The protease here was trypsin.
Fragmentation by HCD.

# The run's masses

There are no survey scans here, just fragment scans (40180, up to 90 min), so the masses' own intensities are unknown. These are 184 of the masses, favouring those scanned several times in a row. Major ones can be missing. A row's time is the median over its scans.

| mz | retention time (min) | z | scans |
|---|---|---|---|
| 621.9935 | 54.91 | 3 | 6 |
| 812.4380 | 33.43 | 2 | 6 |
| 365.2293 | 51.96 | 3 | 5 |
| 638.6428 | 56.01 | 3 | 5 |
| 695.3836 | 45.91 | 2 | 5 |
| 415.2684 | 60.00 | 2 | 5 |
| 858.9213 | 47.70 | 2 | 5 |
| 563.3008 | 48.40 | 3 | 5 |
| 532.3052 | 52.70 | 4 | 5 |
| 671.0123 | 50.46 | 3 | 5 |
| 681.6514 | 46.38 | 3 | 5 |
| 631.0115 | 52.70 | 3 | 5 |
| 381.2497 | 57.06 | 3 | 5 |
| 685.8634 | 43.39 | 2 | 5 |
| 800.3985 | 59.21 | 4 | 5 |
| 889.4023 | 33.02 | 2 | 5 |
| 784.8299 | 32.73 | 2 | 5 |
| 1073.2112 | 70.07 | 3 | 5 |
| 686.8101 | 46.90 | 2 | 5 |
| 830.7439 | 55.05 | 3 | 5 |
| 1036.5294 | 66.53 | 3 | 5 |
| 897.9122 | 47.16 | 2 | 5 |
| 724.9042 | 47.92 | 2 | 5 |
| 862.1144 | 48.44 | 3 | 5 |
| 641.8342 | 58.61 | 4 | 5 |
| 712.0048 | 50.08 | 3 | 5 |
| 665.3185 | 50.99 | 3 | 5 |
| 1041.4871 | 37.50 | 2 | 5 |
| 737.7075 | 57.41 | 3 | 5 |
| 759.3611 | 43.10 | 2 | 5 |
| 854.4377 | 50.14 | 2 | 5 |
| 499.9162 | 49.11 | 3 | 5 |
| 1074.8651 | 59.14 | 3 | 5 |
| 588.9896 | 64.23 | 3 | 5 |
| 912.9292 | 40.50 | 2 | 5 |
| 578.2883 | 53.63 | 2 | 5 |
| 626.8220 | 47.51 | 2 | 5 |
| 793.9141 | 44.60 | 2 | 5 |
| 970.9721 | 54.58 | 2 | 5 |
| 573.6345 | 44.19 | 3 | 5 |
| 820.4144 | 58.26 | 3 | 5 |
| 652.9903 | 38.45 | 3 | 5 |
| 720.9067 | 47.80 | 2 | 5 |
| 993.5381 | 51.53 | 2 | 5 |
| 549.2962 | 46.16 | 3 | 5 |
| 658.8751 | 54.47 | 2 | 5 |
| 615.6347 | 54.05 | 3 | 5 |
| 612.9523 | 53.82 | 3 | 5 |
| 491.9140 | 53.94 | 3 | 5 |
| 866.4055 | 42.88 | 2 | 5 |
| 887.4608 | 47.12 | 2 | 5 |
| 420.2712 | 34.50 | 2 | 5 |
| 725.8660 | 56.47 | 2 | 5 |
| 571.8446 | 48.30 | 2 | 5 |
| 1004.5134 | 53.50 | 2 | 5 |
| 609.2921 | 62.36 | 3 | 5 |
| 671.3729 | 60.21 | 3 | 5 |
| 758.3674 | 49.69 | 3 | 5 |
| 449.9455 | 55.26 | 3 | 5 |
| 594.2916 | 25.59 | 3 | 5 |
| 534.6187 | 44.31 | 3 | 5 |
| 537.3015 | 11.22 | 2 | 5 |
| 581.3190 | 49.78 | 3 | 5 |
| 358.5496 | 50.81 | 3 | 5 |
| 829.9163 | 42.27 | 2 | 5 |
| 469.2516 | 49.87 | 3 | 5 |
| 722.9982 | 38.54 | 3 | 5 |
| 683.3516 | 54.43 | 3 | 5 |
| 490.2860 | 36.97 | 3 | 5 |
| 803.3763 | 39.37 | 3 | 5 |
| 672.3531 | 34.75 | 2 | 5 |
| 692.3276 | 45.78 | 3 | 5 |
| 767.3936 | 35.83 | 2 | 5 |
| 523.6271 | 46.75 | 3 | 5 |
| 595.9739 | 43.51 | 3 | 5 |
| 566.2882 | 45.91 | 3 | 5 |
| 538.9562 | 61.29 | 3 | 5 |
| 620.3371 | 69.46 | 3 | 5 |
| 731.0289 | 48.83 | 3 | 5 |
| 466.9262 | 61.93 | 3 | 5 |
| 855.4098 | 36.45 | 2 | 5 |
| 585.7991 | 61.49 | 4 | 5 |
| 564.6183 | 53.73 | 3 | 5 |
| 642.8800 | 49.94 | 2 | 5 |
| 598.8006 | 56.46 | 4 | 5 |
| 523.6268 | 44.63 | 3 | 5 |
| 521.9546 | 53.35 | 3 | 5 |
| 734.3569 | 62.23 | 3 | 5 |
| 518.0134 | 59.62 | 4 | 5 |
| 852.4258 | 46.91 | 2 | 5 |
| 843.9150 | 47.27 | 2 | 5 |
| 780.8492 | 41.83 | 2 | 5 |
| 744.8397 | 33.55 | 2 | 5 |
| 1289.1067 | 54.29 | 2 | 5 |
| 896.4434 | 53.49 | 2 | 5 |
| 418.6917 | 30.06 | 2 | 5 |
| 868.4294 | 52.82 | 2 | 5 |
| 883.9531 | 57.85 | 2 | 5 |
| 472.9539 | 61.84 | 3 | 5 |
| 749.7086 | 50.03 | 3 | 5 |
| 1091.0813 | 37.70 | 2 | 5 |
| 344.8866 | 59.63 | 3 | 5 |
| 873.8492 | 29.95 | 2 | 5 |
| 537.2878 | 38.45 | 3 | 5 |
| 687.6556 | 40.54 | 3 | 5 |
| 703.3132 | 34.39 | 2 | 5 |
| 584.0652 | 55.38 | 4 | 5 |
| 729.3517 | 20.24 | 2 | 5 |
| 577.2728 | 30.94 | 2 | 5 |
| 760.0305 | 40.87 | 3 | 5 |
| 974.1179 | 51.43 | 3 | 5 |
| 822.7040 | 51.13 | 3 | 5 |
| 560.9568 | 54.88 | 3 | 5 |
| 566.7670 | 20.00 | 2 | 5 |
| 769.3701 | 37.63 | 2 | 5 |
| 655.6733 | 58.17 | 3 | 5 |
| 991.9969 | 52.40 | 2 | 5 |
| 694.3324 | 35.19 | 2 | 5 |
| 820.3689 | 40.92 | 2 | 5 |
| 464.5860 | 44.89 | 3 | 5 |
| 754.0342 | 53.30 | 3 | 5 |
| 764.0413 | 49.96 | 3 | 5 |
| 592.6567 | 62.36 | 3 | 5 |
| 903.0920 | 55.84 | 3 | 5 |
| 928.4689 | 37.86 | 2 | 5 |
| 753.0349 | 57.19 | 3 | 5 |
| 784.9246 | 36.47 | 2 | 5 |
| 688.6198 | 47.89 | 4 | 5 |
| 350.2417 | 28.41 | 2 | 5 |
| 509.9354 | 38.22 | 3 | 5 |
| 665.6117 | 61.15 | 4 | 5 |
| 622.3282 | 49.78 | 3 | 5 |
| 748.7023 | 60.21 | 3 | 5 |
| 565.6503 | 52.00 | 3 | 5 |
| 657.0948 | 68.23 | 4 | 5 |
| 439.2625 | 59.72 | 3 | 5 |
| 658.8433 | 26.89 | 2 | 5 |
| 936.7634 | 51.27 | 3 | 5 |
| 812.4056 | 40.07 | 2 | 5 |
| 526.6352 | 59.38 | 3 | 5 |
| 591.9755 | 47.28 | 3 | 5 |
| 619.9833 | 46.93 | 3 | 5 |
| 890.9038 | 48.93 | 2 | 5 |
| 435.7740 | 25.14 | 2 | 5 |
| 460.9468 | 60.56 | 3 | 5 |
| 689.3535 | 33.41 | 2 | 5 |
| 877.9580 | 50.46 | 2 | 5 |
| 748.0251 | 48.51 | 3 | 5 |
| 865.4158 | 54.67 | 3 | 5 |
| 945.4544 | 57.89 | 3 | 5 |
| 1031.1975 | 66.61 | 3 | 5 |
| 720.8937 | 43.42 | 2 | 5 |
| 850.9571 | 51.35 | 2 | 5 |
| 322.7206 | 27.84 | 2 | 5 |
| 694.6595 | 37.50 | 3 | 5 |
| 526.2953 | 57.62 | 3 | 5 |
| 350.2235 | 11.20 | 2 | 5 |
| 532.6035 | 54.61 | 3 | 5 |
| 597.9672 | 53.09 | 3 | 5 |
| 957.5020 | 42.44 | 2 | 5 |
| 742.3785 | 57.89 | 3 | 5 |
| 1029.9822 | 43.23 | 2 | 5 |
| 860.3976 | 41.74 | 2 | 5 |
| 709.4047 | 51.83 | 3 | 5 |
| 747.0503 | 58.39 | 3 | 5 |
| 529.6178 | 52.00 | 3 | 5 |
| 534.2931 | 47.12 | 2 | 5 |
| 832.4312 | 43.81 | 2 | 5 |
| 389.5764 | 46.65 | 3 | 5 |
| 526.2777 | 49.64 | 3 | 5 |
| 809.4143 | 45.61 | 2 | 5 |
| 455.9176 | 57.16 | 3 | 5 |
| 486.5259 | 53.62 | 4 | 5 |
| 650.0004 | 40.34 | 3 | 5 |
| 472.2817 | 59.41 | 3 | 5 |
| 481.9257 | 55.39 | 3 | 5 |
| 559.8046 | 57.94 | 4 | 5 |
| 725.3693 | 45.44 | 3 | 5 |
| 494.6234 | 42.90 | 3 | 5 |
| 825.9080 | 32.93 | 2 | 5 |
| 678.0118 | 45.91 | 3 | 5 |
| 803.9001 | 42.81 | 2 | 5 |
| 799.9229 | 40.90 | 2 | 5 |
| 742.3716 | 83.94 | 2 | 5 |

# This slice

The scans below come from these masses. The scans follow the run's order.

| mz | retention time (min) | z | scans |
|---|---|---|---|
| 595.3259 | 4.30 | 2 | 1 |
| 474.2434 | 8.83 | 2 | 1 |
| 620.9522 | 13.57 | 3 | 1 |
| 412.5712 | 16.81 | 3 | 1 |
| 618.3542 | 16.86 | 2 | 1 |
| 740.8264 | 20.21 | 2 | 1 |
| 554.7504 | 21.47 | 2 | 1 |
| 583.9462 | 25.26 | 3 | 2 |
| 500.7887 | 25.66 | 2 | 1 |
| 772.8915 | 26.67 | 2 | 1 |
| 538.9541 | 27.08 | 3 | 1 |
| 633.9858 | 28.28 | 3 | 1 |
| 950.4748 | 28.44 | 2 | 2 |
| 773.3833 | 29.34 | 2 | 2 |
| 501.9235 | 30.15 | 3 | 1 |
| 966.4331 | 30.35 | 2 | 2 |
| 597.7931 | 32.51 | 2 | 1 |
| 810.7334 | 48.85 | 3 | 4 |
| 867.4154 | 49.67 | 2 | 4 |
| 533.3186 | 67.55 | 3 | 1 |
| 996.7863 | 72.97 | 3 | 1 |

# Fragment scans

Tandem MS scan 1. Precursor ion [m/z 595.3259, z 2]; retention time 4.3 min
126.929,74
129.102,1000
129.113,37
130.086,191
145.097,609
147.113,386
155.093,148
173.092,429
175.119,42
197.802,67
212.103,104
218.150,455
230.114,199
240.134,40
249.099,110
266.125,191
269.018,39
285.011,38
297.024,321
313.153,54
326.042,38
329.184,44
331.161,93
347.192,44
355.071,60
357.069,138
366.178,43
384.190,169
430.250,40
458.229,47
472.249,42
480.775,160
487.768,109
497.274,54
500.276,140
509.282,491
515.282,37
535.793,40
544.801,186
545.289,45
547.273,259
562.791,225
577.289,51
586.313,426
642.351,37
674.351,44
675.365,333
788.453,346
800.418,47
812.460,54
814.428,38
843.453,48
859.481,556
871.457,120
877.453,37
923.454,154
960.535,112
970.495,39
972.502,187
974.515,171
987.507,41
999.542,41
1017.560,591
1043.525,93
Identified fragments:
129.102	y_1-H2O+
130.086	y_1-NH3+
145.097	a_2+
147.113	y_1+
173.092	b_2+
212.103	b_3-H2O+
218.150	y_2+
230.114	b_3+
313.153	b_4-H2O+
329.184	y_3-H2O+
331.161	b_4+
347.192	y_3+
384.190	b_5-H2O+
430.250	y_8++
458.229	y_4-H2O+
480.775	y_9++
497.274	b_6-H2O+
500.276	y_10-H2O++
509.282	y_10++
515.282	b_6+
535.793	y_11-H2O++
544.801	y_11++
547.273	y_5+
586.313	precursor-H2O++
675.365	y_6+
788.453	y_7+
843.453	b_9+
859.481	y_8+
960.535	y_9+
972.502	b_10+
999.542	y_10-H2O+
1017.560	y_10+
1043.525	b_11+
Best candidate: TAGTALKAEEAK (0.99)

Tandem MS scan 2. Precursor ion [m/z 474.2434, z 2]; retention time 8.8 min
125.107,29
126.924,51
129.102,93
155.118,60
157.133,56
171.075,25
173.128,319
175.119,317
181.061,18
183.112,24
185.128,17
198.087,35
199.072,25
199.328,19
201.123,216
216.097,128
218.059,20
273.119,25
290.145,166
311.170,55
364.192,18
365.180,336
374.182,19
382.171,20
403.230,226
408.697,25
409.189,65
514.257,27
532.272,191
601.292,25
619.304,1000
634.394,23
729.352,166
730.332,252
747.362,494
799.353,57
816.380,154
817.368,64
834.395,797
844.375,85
Identified fragments:
173.128	a_2+
175.119	y_1+
183.112	b_2-H2O+
198.087	internal SQ-H2O
201.123	b_2+
216.097	internal SQ
273.119	y_2-NH3+
290.145	y_2+
311.170	b_3-H2O+
365.180	y_6-H2O++
374.182	y_6++
403.230	y_3+
408.697	y_7-H2O++
409.189	y_7-NH3++
514.257	y_4-H2O+
532.272	y_4+
601.292	y_5-H2O+
619.304	y_5+
729.352	y_6-H2O+
730.332	y_6-NH3+
747.362	y_6+
816.380	y_7-H2O+
817.368	y_7-NH3+
834.395	y_7+
Best candidate: LSQSEIDR (0.99)

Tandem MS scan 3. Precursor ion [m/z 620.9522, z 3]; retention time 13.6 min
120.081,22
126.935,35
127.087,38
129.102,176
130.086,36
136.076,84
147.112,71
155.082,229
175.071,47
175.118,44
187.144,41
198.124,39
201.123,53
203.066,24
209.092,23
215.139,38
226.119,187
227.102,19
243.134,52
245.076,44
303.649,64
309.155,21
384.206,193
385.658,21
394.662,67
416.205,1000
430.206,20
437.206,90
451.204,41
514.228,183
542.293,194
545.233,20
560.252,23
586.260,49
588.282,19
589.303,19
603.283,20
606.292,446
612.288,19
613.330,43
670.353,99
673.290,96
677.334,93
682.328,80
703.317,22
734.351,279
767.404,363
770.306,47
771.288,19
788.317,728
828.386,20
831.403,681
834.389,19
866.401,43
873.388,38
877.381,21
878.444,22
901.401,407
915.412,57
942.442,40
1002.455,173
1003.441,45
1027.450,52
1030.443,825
Identified fragments:
127.087	internal PG-CO
129.102	y_1-H2O+
130.086	y_1-NH3+
147.112	y_1+
155.082	internal PG
175.071	a_2+
201.123	y_2-NH3+
203.066	b_2+
209.092	internal EP-H2O
215.139	internal LE-CO
226.119	internal PGA
227.102	internal EP
243.134	internal LE
303.649	y_6++
384.206	y_9-CH4SO++
385.658	b_7-H2O++
394.662	b_7++
416.205	y_9++
430.206	b_4+
451.204	b_8++
542.293	y_6-CH4SO+
545.233	b_5+
588.282	y_6-H2O+
606.292	y_6+
613.330	y_7-CH4SO+
670.353	y_8-CH4SO+
673.290	b_6+
677.334	y_7+
734.351	y_8+
767.404	y_9-CH4SO+
770.306	b_7-H2O+
771.288	b_7-NH3+
788.317	b_7+
831.403	y_9+
901.401	b_8+
942.442	y_10-H2O+
1002.455	a_9+
1030.443	b_9+
Best candidate: DSARDQDLEPGAPSM(+15.99)GAK (0.99)

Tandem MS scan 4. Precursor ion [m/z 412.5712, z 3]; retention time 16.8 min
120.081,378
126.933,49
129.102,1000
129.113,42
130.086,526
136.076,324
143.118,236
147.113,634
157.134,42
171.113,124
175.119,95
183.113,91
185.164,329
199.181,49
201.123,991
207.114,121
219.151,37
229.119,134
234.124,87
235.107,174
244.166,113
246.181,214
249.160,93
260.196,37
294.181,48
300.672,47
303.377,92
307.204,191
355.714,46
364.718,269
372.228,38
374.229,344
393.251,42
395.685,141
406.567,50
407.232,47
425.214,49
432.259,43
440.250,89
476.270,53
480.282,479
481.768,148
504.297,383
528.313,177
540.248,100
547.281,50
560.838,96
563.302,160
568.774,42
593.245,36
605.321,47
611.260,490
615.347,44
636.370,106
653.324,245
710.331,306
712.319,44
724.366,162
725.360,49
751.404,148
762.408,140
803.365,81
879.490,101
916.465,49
Identified fragments:
120.081	imm F
129.102	y_1-H2O+
130.086	y_1-NH3+
147.113	y_1+
201.123	a_2+
229.119	b_2+
246.181	y_2+
300.672	b_5++
374.229	y_10+++
393.251	y_3+
406.567	precursor-H2O+++
440.250	y_8++
480.282	y_4+
504.297	y_9++
560.838	y_10++
636.370	y_6+
751.404	y_7+
879.490	y_8+
Best candidate: DLKKDGVSFVK (0.99)

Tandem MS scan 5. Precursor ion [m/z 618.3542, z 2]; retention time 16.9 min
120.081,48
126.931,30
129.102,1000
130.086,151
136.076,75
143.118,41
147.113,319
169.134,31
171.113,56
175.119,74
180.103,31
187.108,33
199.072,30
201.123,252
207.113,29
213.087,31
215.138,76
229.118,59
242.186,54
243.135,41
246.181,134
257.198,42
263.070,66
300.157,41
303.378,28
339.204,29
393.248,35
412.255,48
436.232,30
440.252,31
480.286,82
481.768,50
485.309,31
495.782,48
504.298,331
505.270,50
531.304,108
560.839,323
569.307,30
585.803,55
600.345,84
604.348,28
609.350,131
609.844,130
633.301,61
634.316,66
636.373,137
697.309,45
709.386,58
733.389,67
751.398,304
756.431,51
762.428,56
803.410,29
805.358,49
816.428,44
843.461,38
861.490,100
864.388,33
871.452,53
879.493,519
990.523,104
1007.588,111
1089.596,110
Same neutral mass as scan 4, at another charge and at about the same time. The peaks in common include scan 4's y_3+, y_4+, y_6+, y_7+, y_8+, y_8++, y_9++ and y_10++.
Identified fragments:
120.081	imm F
129.102	y_1-H2O+
130.086	y_1-NH3+
147.113	y_1+
187.108	internal VS
201.123	a_2+
229.118	b_2+
242.186	internal LK
246.181	y_2+
257.198	internal KK
339.204	b_3-H2O+
393.248	y_3+
440.252	y_8++
480.286	y_4+
485.309	b_4+
495.782	y_9-NH3++
504.298	y_9++
560.839	y_10++
609.350	precursor-H2O++
609.844	precursor-NH3++
636.373	y_6+
733.389	y_7-H2O+
751.398	y_7+
756.431	b_7+
843.461	b_8+
861.490	y_8-H2O+
879.493	y_8+
990.523	b_9+
1007.588	y_9+
1089.596	b_10+
Best candidate: DLKKDGVSFVK (0.99)

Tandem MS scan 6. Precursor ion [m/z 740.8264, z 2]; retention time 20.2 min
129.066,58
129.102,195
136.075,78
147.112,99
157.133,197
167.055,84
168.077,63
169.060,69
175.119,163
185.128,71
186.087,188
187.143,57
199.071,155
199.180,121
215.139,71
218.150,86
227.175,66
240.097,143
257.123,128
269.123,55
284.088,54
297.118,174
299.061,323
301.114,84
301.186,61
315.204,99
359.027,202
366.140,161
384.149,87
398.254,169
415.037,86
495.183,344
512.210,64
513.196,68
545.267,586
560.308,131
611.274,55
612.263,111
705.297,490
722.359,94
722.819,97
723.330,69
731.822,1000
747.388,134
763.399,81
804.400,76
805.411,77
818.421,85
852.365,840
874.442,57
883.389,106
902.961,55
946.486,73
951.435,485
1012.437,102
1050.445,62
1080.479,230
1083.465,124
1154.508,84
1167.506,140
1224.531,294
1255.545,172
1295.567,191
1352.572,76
Identified fragments:
129.066	internal GA
168.077	b_2-H2O+
169.060	b_2-NH3+
175.119	y_1+
186.087	b_2+
240.097	b_3-NH3+
257.123	b_3+
297.118	b_4-NH3+
384.149	b_5-NH3+
512.210	b_6-H2O+
513.196	b_6-NH3+
545.267	y_5+
611.274	b_7-H2O+
612.263	b_7-NH3+
705.297	y_6+
731.822	precursor-H2O++
852.365	y_7+
951.435	y_8+
1080.479	y_9+
1167.506	y_10+
1224.531	y_11+
1295.567	y_12+
Best candidate: QGAGSEVFC(+57.02)PSGER (0.99)

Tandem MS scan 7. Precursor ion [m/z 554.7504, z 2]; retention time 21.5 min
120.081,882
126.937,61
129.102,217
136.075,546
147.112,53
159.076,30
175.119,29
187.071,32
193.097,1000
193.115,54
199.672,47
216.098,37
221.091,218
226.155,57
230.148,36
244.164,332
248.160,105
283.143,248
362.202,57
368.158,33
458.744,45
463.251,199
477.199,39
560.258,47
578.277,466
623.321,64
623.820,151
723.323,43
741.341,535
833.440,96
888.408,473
Identified fragments:
120.081	imm F
129.102	y_1-H2O+
136.075	imm Y
147.112	y_1+
193.097	a_2+
216.098	internal TN
221.091	b_2+
230.148	y_2-H2O+
248.160	y_2+
362.202	y_3+
368.158	b_3+
463.251	y_4+
578.277	y_5+
723.323	y_6-H2O+
741.341	y_6+
888.408	y_7+
Best candidate: GYFYDTNTK (0.99)

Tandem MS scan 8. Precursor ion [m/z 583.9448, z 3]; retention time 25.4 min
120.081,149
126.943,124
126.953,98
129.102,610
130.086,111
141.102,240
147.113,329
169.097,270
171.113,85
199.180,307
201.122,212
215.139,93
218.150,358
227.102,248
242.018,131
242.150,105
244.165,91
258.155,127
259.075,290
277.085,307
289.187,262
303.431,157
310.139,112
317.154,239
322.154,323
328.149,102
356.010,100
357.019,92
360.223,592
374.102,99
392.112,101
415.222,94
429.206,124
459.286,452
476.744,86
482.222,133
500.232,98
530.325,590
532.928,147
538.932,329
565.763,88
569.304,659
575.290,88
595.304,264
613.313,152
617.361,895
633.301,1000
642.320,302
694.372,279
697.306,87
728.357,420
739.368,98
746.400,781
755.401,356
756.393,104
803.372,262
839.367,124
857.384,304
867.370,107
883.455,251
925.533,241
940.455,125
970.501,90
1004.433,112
Identified fragments:
129.102	y_1-H2O+
130.086	y_1-NH3+
141.102	a_2+
147.113	y_1+
169.097	b_2+
171.113	internal AV
201.122	y_2-NH3+
215.139	internal TL
218.150	y_2+
227.102	internal PE
242.150	internal AVA
259.075	internal EM(+15.99)-H2O
277.085	internal EM(+15.99)
289.187	y_3+
310.139	internal PET-H2O
328.149	internal PET
360.223	y_4+
374.102	internal DEM(+15.99)-H2O
392.112	internal DEM(+15.99)
459.286	y_5+
482.222	b_5-H2O+
500.232	b_5+
530.325	y_6+
595.304	b_6-H2O+
613.313	b_6+
617.361	y_7+
728.357	b_7+
746.400	y_8+
839.367	b_8-H2O+
857.384	b_8+
1004.433	b_9+
Best candidate: APETTLDEM(+15.99)ESAVAAAK (0.99)
Likely interfering peptide: DLREQLQSM(+15.99)PVDM(+15.99)R/3 at m/z 583.95, with y_2+ 322.154, y_5+ 633.301, b_5+ 642.320, b_6+ 755.401, y_7+ 867.370, b_7+ 883.455

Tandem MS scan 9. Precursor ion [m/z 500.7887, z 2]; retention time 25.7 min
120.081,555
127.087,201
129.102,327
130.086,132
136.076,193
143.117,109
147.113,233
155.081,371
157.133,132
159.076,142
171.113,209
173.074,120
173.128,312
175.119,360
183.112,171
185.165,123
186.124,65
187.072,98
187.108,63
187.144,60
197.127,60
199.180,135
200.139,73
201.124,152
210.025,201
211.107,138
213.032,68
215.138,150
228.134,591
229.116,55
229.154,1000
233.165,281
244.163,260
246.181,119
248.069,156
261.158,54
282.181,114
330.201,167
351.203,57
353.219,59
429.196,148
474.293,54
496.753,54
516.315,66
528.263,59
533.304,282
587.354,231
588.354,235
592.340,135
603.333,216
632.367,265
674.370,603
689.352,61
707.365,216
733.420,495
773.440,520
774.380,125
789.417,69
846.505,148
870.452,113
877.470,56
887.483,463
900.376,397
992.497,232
Identified fragments:
129.102	y_1-H2O+
130.086	y_1-NH3+
147.113	y_1+
200.139	a_2+
211.107	b_2-NH3+
228.134	b_2+
229.154	y_2-NH3+
246.181	y_2+
429.196	internal VAEE
474.293	y_4+
603.333	y_5+
674.370	y_6+
773.440	y_7+
870.452	y_8-NH3+
887.483	y_8+
Best candidate: INVAEEVVK (0.99)

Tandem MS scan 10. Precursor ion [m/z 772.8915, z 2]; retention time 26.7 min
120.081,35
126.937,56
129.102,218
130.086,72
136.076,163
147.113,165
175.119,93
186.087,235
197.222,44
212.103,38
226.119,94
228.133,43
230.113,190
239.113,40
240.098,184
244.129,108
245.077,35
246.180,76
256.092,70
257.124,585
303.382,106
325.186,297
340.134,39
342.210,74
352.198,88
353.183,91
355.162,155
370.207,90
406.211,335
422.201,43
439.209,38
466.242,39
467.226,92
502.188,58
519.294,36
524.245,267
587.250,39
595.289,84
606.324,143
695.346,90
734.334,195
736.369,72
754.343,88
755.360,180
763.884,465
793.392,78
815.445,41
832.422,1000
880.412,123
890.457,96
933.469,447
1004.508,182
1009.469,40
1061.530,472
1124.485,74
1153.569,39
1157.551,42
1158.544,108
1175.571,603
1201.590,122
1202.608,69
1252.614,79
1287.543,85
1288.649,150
Identified fragments:
129.102	y_1-H2O+
130.086	y_1-NH3+
147.113	y_1+
186.087	b_2+
212.103	internal GAT-H2O
228.133	internal IN
230.113	internal GAT
239.113	b_3-H2O+
240.098	b_3-NH3+
246.180	y_2+
257.124	b_3+
342.210	a_4+
352.198	b_4-H2O+
353.183	b_4-NH3+
370.207	b_4+
406.211	y_3+
466.242	b_5-H2O+
467.226	b_5-NH3+
519.294	y_4+
524.245	b_6-NH3+
587.250	internal PESIC(+57.02)
595.289	b_7-NH3+
606.324	y_5+
695.346	b_8-H2O+
763.884	precursor-H2O++
832.422	y_7+
933.469	y_8+
1004.508	y_9+
1061.530	y_10+
1157.551	y_11-H2O+
1158.544	y_11-NH3+
1175.571	y_11+
1288.649	y_12+
Best candidate: QGAINGATPESIC(+57.02)VK (0.99)

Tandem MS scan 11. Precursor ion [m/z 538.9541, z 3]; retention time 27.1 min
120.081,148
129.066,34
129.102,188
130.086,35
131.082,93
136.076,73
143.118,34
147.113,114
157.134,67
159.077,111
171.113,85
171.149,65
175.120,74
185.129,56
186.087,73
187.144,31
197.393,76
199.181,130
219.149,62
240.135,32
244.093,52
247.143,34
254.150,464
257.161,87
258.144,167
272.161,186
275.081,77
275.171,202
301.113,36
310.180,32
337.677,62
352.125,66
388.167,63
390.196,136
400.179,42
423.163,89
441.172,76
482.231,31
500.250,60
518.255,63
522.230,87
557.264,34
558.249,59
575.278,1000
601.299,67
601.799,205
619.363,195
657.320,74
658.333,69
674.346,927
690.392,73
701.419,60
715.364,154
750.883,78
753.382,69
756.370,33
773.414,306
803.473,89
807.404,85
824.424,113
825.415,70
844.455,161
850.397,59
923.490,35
Identified fragments:
120.081	imm F
129.102	y_1-H2O+
130.086	y_1-NH3+
147.113	y_1+
157.134	a_2+
185.129	b_2+
257.161	y_3-H2O+
258.144	y_3-NH3+
275.171	y_3+
482.231	y_5-NH3+
601.799	y_12++
658.333	y_13++
715.364	y_14++
750.883	y_15++
Best candidate: LANLPSFSVEGSHGAK isolated at M+1 (0.55)

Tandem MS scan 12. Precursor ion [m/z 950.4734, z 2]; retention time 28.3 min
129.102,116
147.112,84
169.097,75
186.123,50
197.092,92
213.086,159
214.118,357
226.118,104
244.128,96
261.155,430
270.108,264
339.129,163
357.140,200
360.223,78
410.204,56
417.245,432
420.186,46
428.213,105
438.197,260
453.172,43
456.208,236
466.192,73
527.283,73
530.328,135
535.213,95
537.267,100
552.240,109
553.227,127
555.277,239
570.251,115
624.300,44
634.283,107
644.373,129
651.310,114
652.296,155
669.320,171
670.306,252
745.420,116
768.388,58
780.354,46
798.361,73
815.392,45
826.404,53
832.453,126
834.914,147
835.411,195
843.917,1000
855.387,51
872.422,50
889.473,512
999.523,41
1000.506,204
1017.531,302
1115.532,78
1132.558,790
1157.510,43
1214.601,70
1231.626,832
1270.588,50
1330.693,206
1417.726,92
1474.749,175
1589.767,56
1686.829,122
Identified fragments:
129.102	y_1-H2O+
147.112	y_1+
186.123	a_2+
197.092	b_2-NH3+
213.086	internal PD
214.118	b_2+
244.128	y_2-NH3+
261.155	y_2+
270.108	internal PDG
357.140	internal PDGS
360.223	y_3+
417.245	y_4+
456.208	internal PDGSV
466.192	b_5-NH3+
530.328	y_5+
552.240	b_6-H2O+
553.227	b_6-NH3+
555.277	internal PDGSVV
570.251	b_6+
644.373	y_6+
651.310	b_7-H2O+
652.296	b_7-NH3+
669.320	b_7+
745.420	y_7+
768.388	b_8+
832.453	y_8+
834.914	y_17-H2O++
835.411	y_17-NH3++
843.917	y_17++
889.473	y_9+
999.523	y_10-H2O+
1000.506	y_10-NH3+
1017.531	y_10+
1115.532	y_11-NH3+
1132.558	y_11+
1214.601	y_12-NH3+
1231.626	y_12+
1330.693	y_13+
1417.726	y_14+
1474.749	y_15+
1589.767	y_16+
1686.829	y_17+
Best candidate: VNPDGSVVDQGSTNLGVNK (0.99)

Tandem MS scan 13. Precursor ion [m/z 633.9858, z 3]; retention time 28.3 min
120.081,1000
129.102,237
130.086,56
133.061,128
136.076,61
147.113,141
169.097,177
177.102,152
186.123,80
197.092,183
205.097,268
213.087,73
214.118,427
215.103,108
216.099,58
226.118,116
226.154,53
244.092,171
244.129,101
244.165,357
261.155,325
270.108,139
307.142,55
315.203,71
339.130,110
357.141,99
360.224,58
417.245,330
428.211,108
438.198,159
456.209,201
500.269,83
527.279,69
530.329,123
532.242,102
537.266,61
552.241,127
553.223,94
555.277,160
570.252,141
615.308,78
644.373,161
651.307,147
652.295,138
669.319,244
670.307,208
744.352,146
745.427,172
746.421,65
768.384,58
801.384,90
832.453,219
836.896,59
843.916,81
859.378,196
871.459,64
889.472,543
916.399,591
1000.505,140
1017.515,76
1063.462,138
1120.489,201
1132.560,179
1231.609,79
Same neutral mass as scan 12, in a different charge state and at about the same time. Shared peaks include scan 12's y_4+, y_5+, y_6+, y_7+, y_8+, y_9+, y_11+ and y_17++.
Identified fragments:
129.102	y_1-H2O+
130.086	y_1-NH3+
147.113	y_1+
186.123	a_2+
197.092	b_2-NH3+
213.087	internal PD
214.118	b_2+
215.103	internal VD
216.099	internal TN
244.092	internal DQ
244.129	y_2-NH3+
261.155	y_2+
270.108	internal PDG
357.141	internal PDGS
360.224	y_3+
417.245	y_4+
456.209	internal PDGSV
500.269	y_10-H2O++
530.329	y_5+
552.241	b_6-H2O+
553.223	b_6-NH3+
555.277	internal PDGSVV
570.252	b_6+
644.373	y_6+
651.307	b_7-H2O+
652.295	b_7-NH3+
669.319	b_7+
745.427	y_7+
768.384	b_8+
832.453	y_8+
843.916	y_17++
871.459	y_9-H2O+
889.472	y_9+
1000.505	y_10-NH3+
1132.560	y_11+
Best candidate: VNPDGSVVDQGSTNLGVNK (0.99)

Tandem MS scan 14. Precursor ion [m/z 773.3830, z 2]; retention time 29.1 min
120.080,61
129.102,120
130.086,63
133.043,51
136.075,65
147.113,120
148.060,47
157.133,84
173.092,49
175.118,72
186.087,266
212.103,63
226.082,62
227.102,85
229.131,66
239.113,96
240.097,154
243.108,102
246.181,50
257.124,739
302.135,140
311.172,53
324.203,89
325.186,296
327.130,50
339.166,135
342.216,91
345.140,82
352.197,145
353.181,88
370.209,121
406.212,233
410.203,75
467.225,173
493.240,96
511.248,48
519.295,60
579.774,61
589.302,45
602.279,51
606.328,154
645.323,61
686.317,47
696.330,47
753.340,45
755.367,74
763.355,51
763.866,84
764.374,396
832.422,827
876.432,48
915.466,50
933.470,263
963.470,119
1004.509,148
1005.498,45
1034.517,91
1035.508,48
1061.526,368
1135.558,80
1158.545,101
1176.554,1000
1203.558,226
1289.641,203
Compared with scan 10, the neutral mass is about 0.98 Da heavier. Shared peaks include that scan's y_2+, y_3+, y_4+, y_5+, y_7+, y_8+, y_9+ and y_10+. Moved by the same mass: that scan's y_11+ to 1176.554, y_12+ to 1289.641.
Identified fragments:
129.102	y_1-H2O+
130.086	y_1-NH3+
133.043	imm C(cam)
147.113	y_1+
173.092	internal AT
186.087	b_2+
227.102	internal PE
229.131	a_3+
239.113	b_3-H2O+
240.097	b_3-NH3+
246.181	y_2+
257.124	b_3+
342.216	a_4+
345.140	internal N(+0.98)GAT
352.197	b_4-H2O+
353.181	b_4-NH3+
370.209	b_4+
406.212	y_3+
467.225	b_5-H2O+
519.295	y_4+
579.774	y_11-H2O++
589.302	y_5-NH3+
606.328	y_5+
645.323	y_12++
686.317	internal PESIC(+57.02)V
696.330	b_8-H2O+
764.374	precursor-H2O++
832.422	y_7+
915.466	y_8-H2O+
933.470	y_8+
1004.509	y_9+
1061.526	y_10+
1158.545	y_11-H2O+
1176.554	y_11+
1289.641	y_12+
Best candidate: QGAIN(+0.98)GATPESIC(+57.02)VK (0.99)

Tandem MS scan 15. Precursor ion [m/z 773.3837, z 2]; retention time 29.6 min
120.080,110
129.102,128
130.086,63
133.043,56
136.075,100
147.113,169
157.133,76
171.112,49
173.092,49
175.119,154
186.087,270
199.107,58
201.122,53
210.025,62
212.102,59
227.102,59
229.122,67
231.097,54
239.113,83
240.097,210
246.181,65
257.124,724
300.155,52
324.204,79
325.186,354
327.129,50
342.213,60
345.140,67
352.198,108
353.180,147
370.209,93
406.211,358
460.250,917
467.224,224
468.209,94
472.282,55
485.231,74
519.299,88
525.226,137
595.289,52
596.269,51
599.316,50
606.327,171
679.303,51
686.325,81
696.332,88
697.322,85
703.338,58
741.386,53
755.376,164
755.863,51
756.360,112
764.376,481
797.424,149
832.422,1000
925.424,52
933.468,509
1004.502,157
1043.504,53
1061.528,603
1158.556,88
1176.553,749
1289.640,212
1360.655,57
The same precursor as scan 14 and at about the same time. Shared peaks include scan 14's y_4+, y_5+, y_7+, y_8+, y_9+, y_10+, y_11+ and y_12+.
Identified fragments:
129.102	y_1-H2O+
130.086	y_1-NH3+
133.043	imm C(cam)
147.113	y_1+
171.112	internal TP-CO
173.092	internal AT
186.087	b_2+
199.107	internal TP
201.122	internal SI
227.102	internal PE
239.113	b_3-H2O+
240.097	b_3-NH3+
246.181	y_2+
257.124	b_3+
300.155	internal AIN(+0.98)
342.213	a_4+
345.140	internal N(+0.98)GAT
352.198	b_4-H2O+
353.180	b_4-NH3+
370.209	b_4+
406.211	y_3+
467.224	b_5-H2O+
468.209	b_5-NH3+
485.231	b_5+
519.299	y_4+
525.226	b_6-NH3+
596.269	b_7-NH3+
606.327	y_5+
696.332	b_8-H2O+
764.376	precursor-H2O++
832.422	y_7+
933.468	y_8+
1004.502	y_9+
1061.528	y_10+
1176.553	y_11+
1289.640	y_12+
Best candidate: QGAIN(+0.98)GATPESIC(+57.02)VK (0.99)

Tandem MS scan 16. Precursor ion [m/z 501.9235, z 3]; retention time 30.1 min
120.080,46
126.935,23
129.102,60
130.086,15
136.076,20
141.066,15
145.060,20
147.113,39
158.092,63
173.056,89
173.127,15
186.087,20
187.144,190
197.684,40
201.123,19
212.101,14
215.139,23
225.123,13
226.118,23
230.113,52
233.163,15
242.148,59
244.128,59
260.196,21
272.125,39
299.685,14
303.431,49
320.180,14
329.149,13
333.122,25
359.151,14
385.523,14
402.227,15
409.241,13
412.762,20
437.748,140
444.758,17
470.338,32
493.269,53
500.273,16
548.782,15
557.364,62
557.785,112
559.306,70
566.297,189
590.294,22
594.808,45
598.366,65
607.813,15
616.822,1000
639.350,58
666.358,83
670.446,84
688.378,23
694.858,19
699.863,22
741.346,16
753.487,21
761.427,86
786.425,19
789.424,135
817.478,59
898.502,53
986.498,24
Identified fragments:
120.080	imm F
145.060	a_2+
173.056	b_2+
173.127	internal VT-CO
201.123	internal VT
212.101	internal TQ-H2O
230.113	internal TQ
244.128	a_3+
272.125	b_3+
320.180	y_5-NH3++
402.227	y_6++
437.748	y_7++
493.269	y_8-H2O++
557.785	y_9-NH3++
566.297	y_9++
607.813	b_11++
616.822	y_10++
639.350	y_5-NH3+
666.358	y_11++
694.858	y_12++
786.425	y_6-NH3+
986.498	y_8-NH3+
Best candidate: DGVTQEAFPLRRD (0.95)

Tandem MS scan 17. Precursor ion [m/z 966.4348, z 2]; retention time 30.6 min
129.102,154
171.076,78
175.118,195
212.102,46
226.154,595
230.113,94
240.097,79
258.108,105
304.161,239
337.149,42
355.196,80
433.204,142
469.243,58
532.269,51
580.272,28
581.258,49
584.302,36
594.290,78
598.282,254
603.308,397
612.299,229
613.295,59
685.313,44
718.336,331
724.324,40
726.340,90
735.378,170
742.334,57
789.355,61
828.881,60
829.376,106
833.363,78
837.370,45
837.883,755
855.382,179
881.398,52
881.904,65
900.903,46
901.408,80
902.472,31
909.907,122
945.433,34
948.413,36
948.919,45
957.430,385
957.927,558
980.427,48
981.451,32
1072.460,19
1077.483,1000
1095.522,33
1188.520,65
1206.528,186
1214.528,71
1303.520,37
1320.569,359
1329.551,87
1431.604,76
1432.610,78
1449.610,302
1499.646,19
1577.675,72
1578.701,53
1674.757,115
Identified fragments:
171.076	b_2+
175.118	y_1+
226.154	internal PK
230.113	a_3+
240.097	b_3-H2O+
258.108	b_3+
304.161	y_2+
337.149	b_4-H2O+
355.196	internal PKE
433.204	y_3+
469.243	internal PKEN
532.269	y_4+
584.302	a_6+
594.290	b_6-H2O+
598.282	internal PKENE
603.308	y_5+
612.299	b_6+
718.336	y_6+
726.340	b_7+
789.355	y_13++
828.881	y_14-H2O++
829.376	y_14-NH3++
833.363	y_7+
837.370	b_8-H2O+
837.883	y_14++
855.382	b_8+
881.398	y_15++
881.904	y_15++ isotope
900.903	y_16-H2O++
901.408	y_16-H2O++ isotope
909.907	y_16++
957.430	precursor-H2O++
957.927	precursor-NH3++
980.427	y_8+
1077.483	y_9+
1188.520	y_10-H2O+
1206.528	y_10+
1214.528	b_11+
1320.569	y_11+
1329.551	b_12+
1431.604	y_12-H2O+
1432.610	y_12-H2O+ isotope
1449.610	y_12+
1674.757	y_14+
Best candidate: (+42.01)-AGSPKENEPFDDAVEER (0.99)

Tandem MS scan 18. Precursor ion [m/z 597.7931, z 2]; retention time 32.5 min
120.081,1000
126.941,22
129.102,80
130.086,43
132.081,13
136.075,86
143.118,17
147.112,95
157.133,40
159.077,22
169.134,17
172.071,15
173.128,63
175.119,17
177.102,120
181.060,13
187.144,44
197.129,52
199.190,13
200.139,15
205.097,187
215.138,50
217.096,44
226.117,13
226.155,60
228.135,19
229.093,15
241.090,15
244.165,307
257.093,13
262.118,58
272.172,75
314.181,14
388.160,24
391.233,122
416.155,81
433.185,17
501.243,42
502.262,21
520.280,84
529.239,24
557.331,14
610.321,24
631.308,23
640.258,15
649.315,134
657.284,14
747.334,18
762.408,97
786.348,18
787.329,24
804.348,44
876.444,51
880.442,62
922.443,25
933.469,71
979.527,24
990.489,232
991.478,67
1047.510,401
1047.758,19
Identified fragments:
120.081	imm F
129.102	y_1-H2O+
130.086	y_1-NH3+
147.112	y_1+
172.071	internal GN
177.102	a_2+
200.139	internal NL-CO
205.097	b_2+
226.155	y_2-H2O+
228.135	internal NL
229.093	internal GGN
244.165	y_2+
262.118	b_3+
391.233	y_3+
416.155	b_5-NH3+
433.185	b_5+
502.262	y_4-H2O+
520.280	y_4+
529.239	b_6-NH3+
631.308	y_5-H2O+
649.315	y_5+
762.408	y_6+
786.348	b_8-H2O+
787.329	b_8-NH3+
804.348	b_8+
876.444	y_7+
933.469	y_8+
990.489	y_9+
1047.510	y_10+
Best candidate: FGGGNLEEFPK (0.99)

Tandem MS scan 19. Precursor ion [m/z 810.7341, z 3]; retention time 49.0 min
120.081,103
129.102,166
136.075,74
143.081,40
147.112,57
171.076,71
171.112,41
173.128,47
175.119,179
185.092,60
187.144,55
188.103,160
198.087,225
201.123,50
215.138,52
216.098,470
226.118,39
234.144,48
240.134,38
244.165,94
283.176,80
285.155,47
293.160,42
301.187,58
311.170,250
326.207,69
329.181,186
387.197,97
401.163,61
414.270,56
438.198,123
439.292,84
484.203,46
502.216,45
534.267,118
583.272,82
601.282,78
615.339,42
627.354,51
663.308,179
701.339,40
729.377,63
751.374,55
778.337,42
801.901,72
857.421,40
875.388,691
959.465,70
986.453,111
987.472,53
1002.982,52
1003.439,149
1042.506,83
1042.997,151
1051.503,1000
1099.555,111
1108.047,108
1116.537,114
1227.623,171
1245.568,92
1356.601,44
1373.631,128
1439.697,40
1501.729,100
Identified fragments:
120.081	imm F
173.128	internal TV-CO
175.119	y_1+
185.092	internal PS
187.144	internal TL-CO
188.103	a_2+
198.087	b_2-H2O+
201.123	internal TV
215.138	internal TL
216.098	b_2+
226.118	internal QP
301.187	a_3+
311.170	b_3-H2O+
329.181	b_3+
387.197	y_3+
401.163	internal PSSE
438.198	y_7++
502.216	internal PSSET
534.267	y_4+
583.272	b_6-NH3+
601.282	internal PSSETV
663.308	y_5+
701.339	y_18+++
751.374	y_12++
778.337	y_6+
875.388	y_7+
959.465	y_16++
1002.982	y_17++
1003.439	y_8+
1042.506	y_18-H2O++
1042.997	y_18-NH3++
1051.503	y_18++
1108.047	y_19++
1116.537	y_9+
1245.568	y_10+
1356.601	y_11-NH3+
1373.631	y_11+
1501.729	y_12+
Best candidate: NTLPSSETVKQELQPDEFPDR (0.99)

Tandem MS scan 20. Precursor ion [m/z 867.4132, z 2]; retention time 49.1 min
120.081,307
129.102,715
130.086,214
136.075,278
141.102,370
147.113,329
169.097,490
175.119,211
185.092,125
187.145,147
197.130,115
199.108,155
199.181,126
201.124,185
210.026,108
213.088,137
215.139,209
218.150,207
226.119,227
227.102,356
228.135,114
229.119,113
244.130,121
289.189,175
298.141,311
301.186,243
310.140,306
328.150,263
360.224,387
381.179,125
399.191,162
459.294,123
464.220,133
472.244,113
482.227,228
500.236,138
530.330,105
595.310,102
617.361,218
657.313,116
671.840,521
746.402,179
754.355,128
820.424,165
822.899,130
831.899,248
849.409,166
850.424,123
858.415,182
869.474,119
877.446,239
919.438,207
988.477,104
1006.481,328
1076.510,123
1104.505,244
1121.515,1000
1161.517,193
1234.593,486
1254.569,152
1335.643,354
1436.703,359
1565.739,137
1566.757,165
Relative to scan 8, this peptide measures about 16.00 Da lighter. The peaks in common include that scan's y_1+, y_2+, y_3+, y_4+, y_5+, y_6+, y_7+ and y_8+.
Identified fragments:
129.102	y_1-H2O+
130.086	y_1-NH3+
141.102	a_2+
147.113	y_1+
169.097	b_2+
187.145	internal TL-CO
197.130	internal TL-H2O
199.108	internal PE-CO
201.124	y_2-NH3+
215.139	internal TL
218.150	y_2+
227.102	internal PE
229.119	internal LD
289.189	y_3+
298.141	b_3+
310.140	internal PET-H2O
328.150	internal PET
360.224	y_4+
381.179	b_4-H2O+
399.191	b_4+
459.294	y_5+
472.244	a_5+
482.227	b_5-H2O+
500.236	b_5+
530.330	y_6+
595.310	b_6-H2O+
617.361	y_7+
657.313	internal PETTLD
746.402	y_8+
822.899	y_16-H2O++
831.899	y_16++
858.415	precursor-H2O++
877.446	y_9+
988.477	y_10-H2O+
1006.481	y_10+
1104.505	y_11-NH3+
1121.515	y_11+
1234.593	y_12+
1335.643	y_13+
1436.703	y_14+
1565.739	y_15+
Best candidate: APETTLDEMESAVAAAK (0.99)

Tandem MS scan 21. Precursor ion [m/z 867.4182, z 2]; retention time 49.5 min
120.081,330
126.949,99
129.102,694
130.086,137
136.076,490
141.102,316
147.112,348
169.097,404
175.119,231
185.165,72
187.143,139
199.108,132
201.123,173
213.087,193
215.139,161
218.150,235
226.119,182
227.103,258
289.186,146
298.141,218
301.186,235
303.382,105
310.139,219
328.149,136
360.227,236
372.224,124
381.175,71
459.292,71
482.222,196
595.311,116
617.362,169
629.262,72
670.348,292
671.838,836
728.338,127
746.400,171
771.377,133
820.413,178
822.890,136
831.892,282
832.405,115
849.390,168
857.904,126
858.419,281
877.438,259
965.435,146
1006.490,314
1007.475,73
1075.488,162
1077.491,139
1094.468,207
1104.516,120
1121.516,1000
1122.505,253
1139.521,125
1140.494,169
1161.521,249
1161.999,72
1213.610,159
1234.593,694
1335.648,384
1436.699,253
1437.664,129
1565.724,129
The same precursor as scan 20 and at about the same time. The peaks in common include scan 20's y_9+, y_10+, y_11+, y_12+, y_13+, y_14+, y_15+ and y_16++.
Identified fragments:
129.102	y_1-H2O+
130.086	y_1-NH3+
141.102	a_2+
147.112	y_1+
169.097	b_2+
187.143	internal TL-CO
199.108	internal PE-CO
201.123	y_2-NH3+
215.139	internal TL
218.150	y_2+
227.103	internal PE
289.186	y_3+
298.141	b_3+
310.139	internal PET-H2O
328.149	internal PET
360.227	y_4+
381.175	b_4-H2O+
459.292	y_5+
482.222	b_5-H2O+
595.311	b_6-H2O+
617.362	y_7+
728.338	b_7+
746.400	y_8+
822.890	y_16-H2O++
831.892	y_16++
858.419	precursor-H2O++
877.438	y_9+
1006.490	y_10+
1121.516	y_11+
1234.593	y_12+
1335.648	y_13+
1436.699	y_14+
1565.724	y_15+
Best candidate: APETTLDEMESAVAAAK (0.99)

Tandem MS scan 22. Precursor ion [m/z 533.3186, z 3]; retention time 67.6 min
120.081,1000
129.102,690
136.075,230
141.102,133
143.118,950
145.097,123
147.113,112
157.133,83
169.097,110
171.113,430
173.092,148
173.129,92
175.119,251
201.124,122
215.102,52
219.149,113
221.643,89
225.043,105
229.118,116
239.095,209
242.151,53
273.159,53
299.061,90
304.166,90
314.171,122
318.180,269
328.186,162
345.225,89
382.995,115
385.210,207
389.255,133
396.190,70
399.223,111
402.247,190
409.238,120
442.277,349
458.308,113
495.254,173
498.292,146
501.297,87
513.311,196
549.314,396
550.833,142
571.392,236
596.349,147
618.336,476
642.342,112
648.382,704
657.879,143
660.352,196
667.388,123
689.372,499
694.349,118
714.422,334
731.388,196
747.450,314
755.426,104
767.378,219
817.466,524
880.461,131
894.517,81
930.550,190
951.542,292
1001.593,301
Identified fragments:
120.081	imm F
141.102	internal AP-CO
143.118	a_2+
169.097	internal AP
171.113	b_2+
175.119	y_1+
201.124	internal LD-CO
215.102	internal DV
229.118	internal LD
314.171	internal DVV
328.186	internal LDV
385.210	internal DVVA
399.223	b_4+
409.238	y_8++
498.292	b_5+
501.297	y_10++
550.833	y_11++
618.336	y_6+
657.879	y_13++
689.372	y_7+
714.422	y_14++
817.466	y_8+
930.550	y_9+
1001.593	y_10+
Best candidate: GILDVVAIKAPAFGAR (0.99)
Likely interfering peptide: IGFVVFGLGR/2 at m/z 532.82, with b_3+ 318.180, y_3+ 345.225, y_4+ 402.247, y_5+ 549.314, y_6+ 648.382, y_7+ 747.450, y_8+ 894.517, y_9+ 951.542

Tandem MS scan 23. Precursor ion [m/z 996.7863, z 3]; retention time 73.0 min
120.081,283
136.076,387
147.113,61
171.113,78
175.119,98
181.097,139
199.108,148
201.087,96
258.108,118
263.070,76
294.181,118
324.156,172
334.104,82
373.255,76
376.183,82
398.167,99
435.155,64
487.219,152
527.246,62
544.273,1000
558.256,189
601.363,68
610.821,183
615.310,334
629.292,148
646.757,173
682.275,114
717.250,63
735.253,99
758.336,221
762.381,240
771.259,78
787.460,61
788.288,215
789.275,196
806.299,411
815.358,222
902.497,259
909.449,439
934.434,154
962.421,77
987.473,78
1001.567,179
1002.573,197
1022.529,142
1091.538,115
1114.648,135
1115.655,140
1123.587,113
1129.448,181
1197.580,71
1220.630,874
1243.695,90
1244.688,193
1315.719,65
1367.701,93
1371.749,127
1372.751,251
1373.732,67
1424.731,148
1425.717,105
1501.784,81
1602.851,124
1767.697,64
Identified fragments:
120.081	imm F
136.076	imm Y
147.113	y_1+
171.113	internal PT-CO
181.097	internal PT-H2O
199.108	internal PT
201.087	internal AE
258.108	internal AEG
263.070	b_2+
324.156	internal PPE
334.104	b_3+
376.183	y_3+
398.167	internal NDAP
435.155	b_4+
487.219	internal PPEY
527.246	y_5-NH3+
544.273	y_5+
558.256	internal PPEYA
610.821	y_11++
615.310	y_6+
629.292	internal PPEYAA
717.250	b_7-H2O+
735.253	b_7+
762.381	y_7+
788.288	b_8-H2O+
789.275	b_8-NH3+
806.299	b_8+
909.449	y_8+
1022.529	y_9+
1091.538	y_20++
1123.587	y_10+
1129.448	b_11+
1220.630	y_11+
1367.701	y_12+
1424.731	y_13+
1767.697	b_17+
Best candidate: M(+15.99)DATANDAPPEYAAEGFPTIFFAPANDK isolated at M+1 (0.99)

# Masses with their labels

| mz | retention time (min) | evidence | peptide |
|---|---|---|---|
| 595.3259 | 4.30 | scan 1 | TAGTALKAEEAK |
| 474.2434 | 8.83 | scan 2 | LSQSEIDR |
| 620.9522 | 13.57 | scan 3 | DSARDQDLEPGAPSM(+15.99)GAK |
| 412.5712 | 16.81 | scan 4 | DLKKDGVSFVK |
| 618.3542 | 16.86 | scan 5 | DLKKDGVSFVK |
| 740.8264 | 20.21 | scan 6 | QGAGSEVFC(+57.02)PSGER |
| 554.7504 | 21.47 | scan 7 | GYFYDTNTK |
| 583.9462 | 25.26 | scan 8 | APETTLDEM(+15.99)ESAVAAAK |
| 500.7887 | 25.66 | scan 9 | INVAEEVVK |
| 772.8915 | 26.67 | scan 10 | QGAINGATPESIC(+57.02)VK |
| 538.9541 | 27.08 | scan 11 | LANLPSFSVEGSHGAK isolated at M+1 (uncertain) |
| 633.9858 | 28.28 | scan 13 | VNPDGSVVDQGSTNLGVNK |
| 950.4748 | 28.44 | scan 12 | VNPDGSVVDQGSTNLGVNK |
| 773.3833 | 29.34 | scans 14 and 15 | QGAIN(+0.98)GATPESIC(+57.02)VK |
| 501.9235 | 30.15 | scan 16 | DGVTQEAFPLRRD |
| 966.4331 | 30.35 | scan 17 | (+42.01)-AGSPKENEPFDDAVEER |
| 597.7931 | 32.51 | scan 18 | FGGGNLEEFPK |
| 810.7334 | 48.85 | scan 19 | NTLPSSETVKQELQPDEFPDR |
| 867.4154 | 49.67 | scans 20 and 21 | APETTLDEMESAVAAAK |
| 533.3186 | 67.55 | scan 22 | GILDVVAIKAPAFGAR |
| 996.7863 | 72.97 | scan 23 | M(+15.99)DATANDAPPEYAAEGFPTIFFAPANDK isolated at M+1 |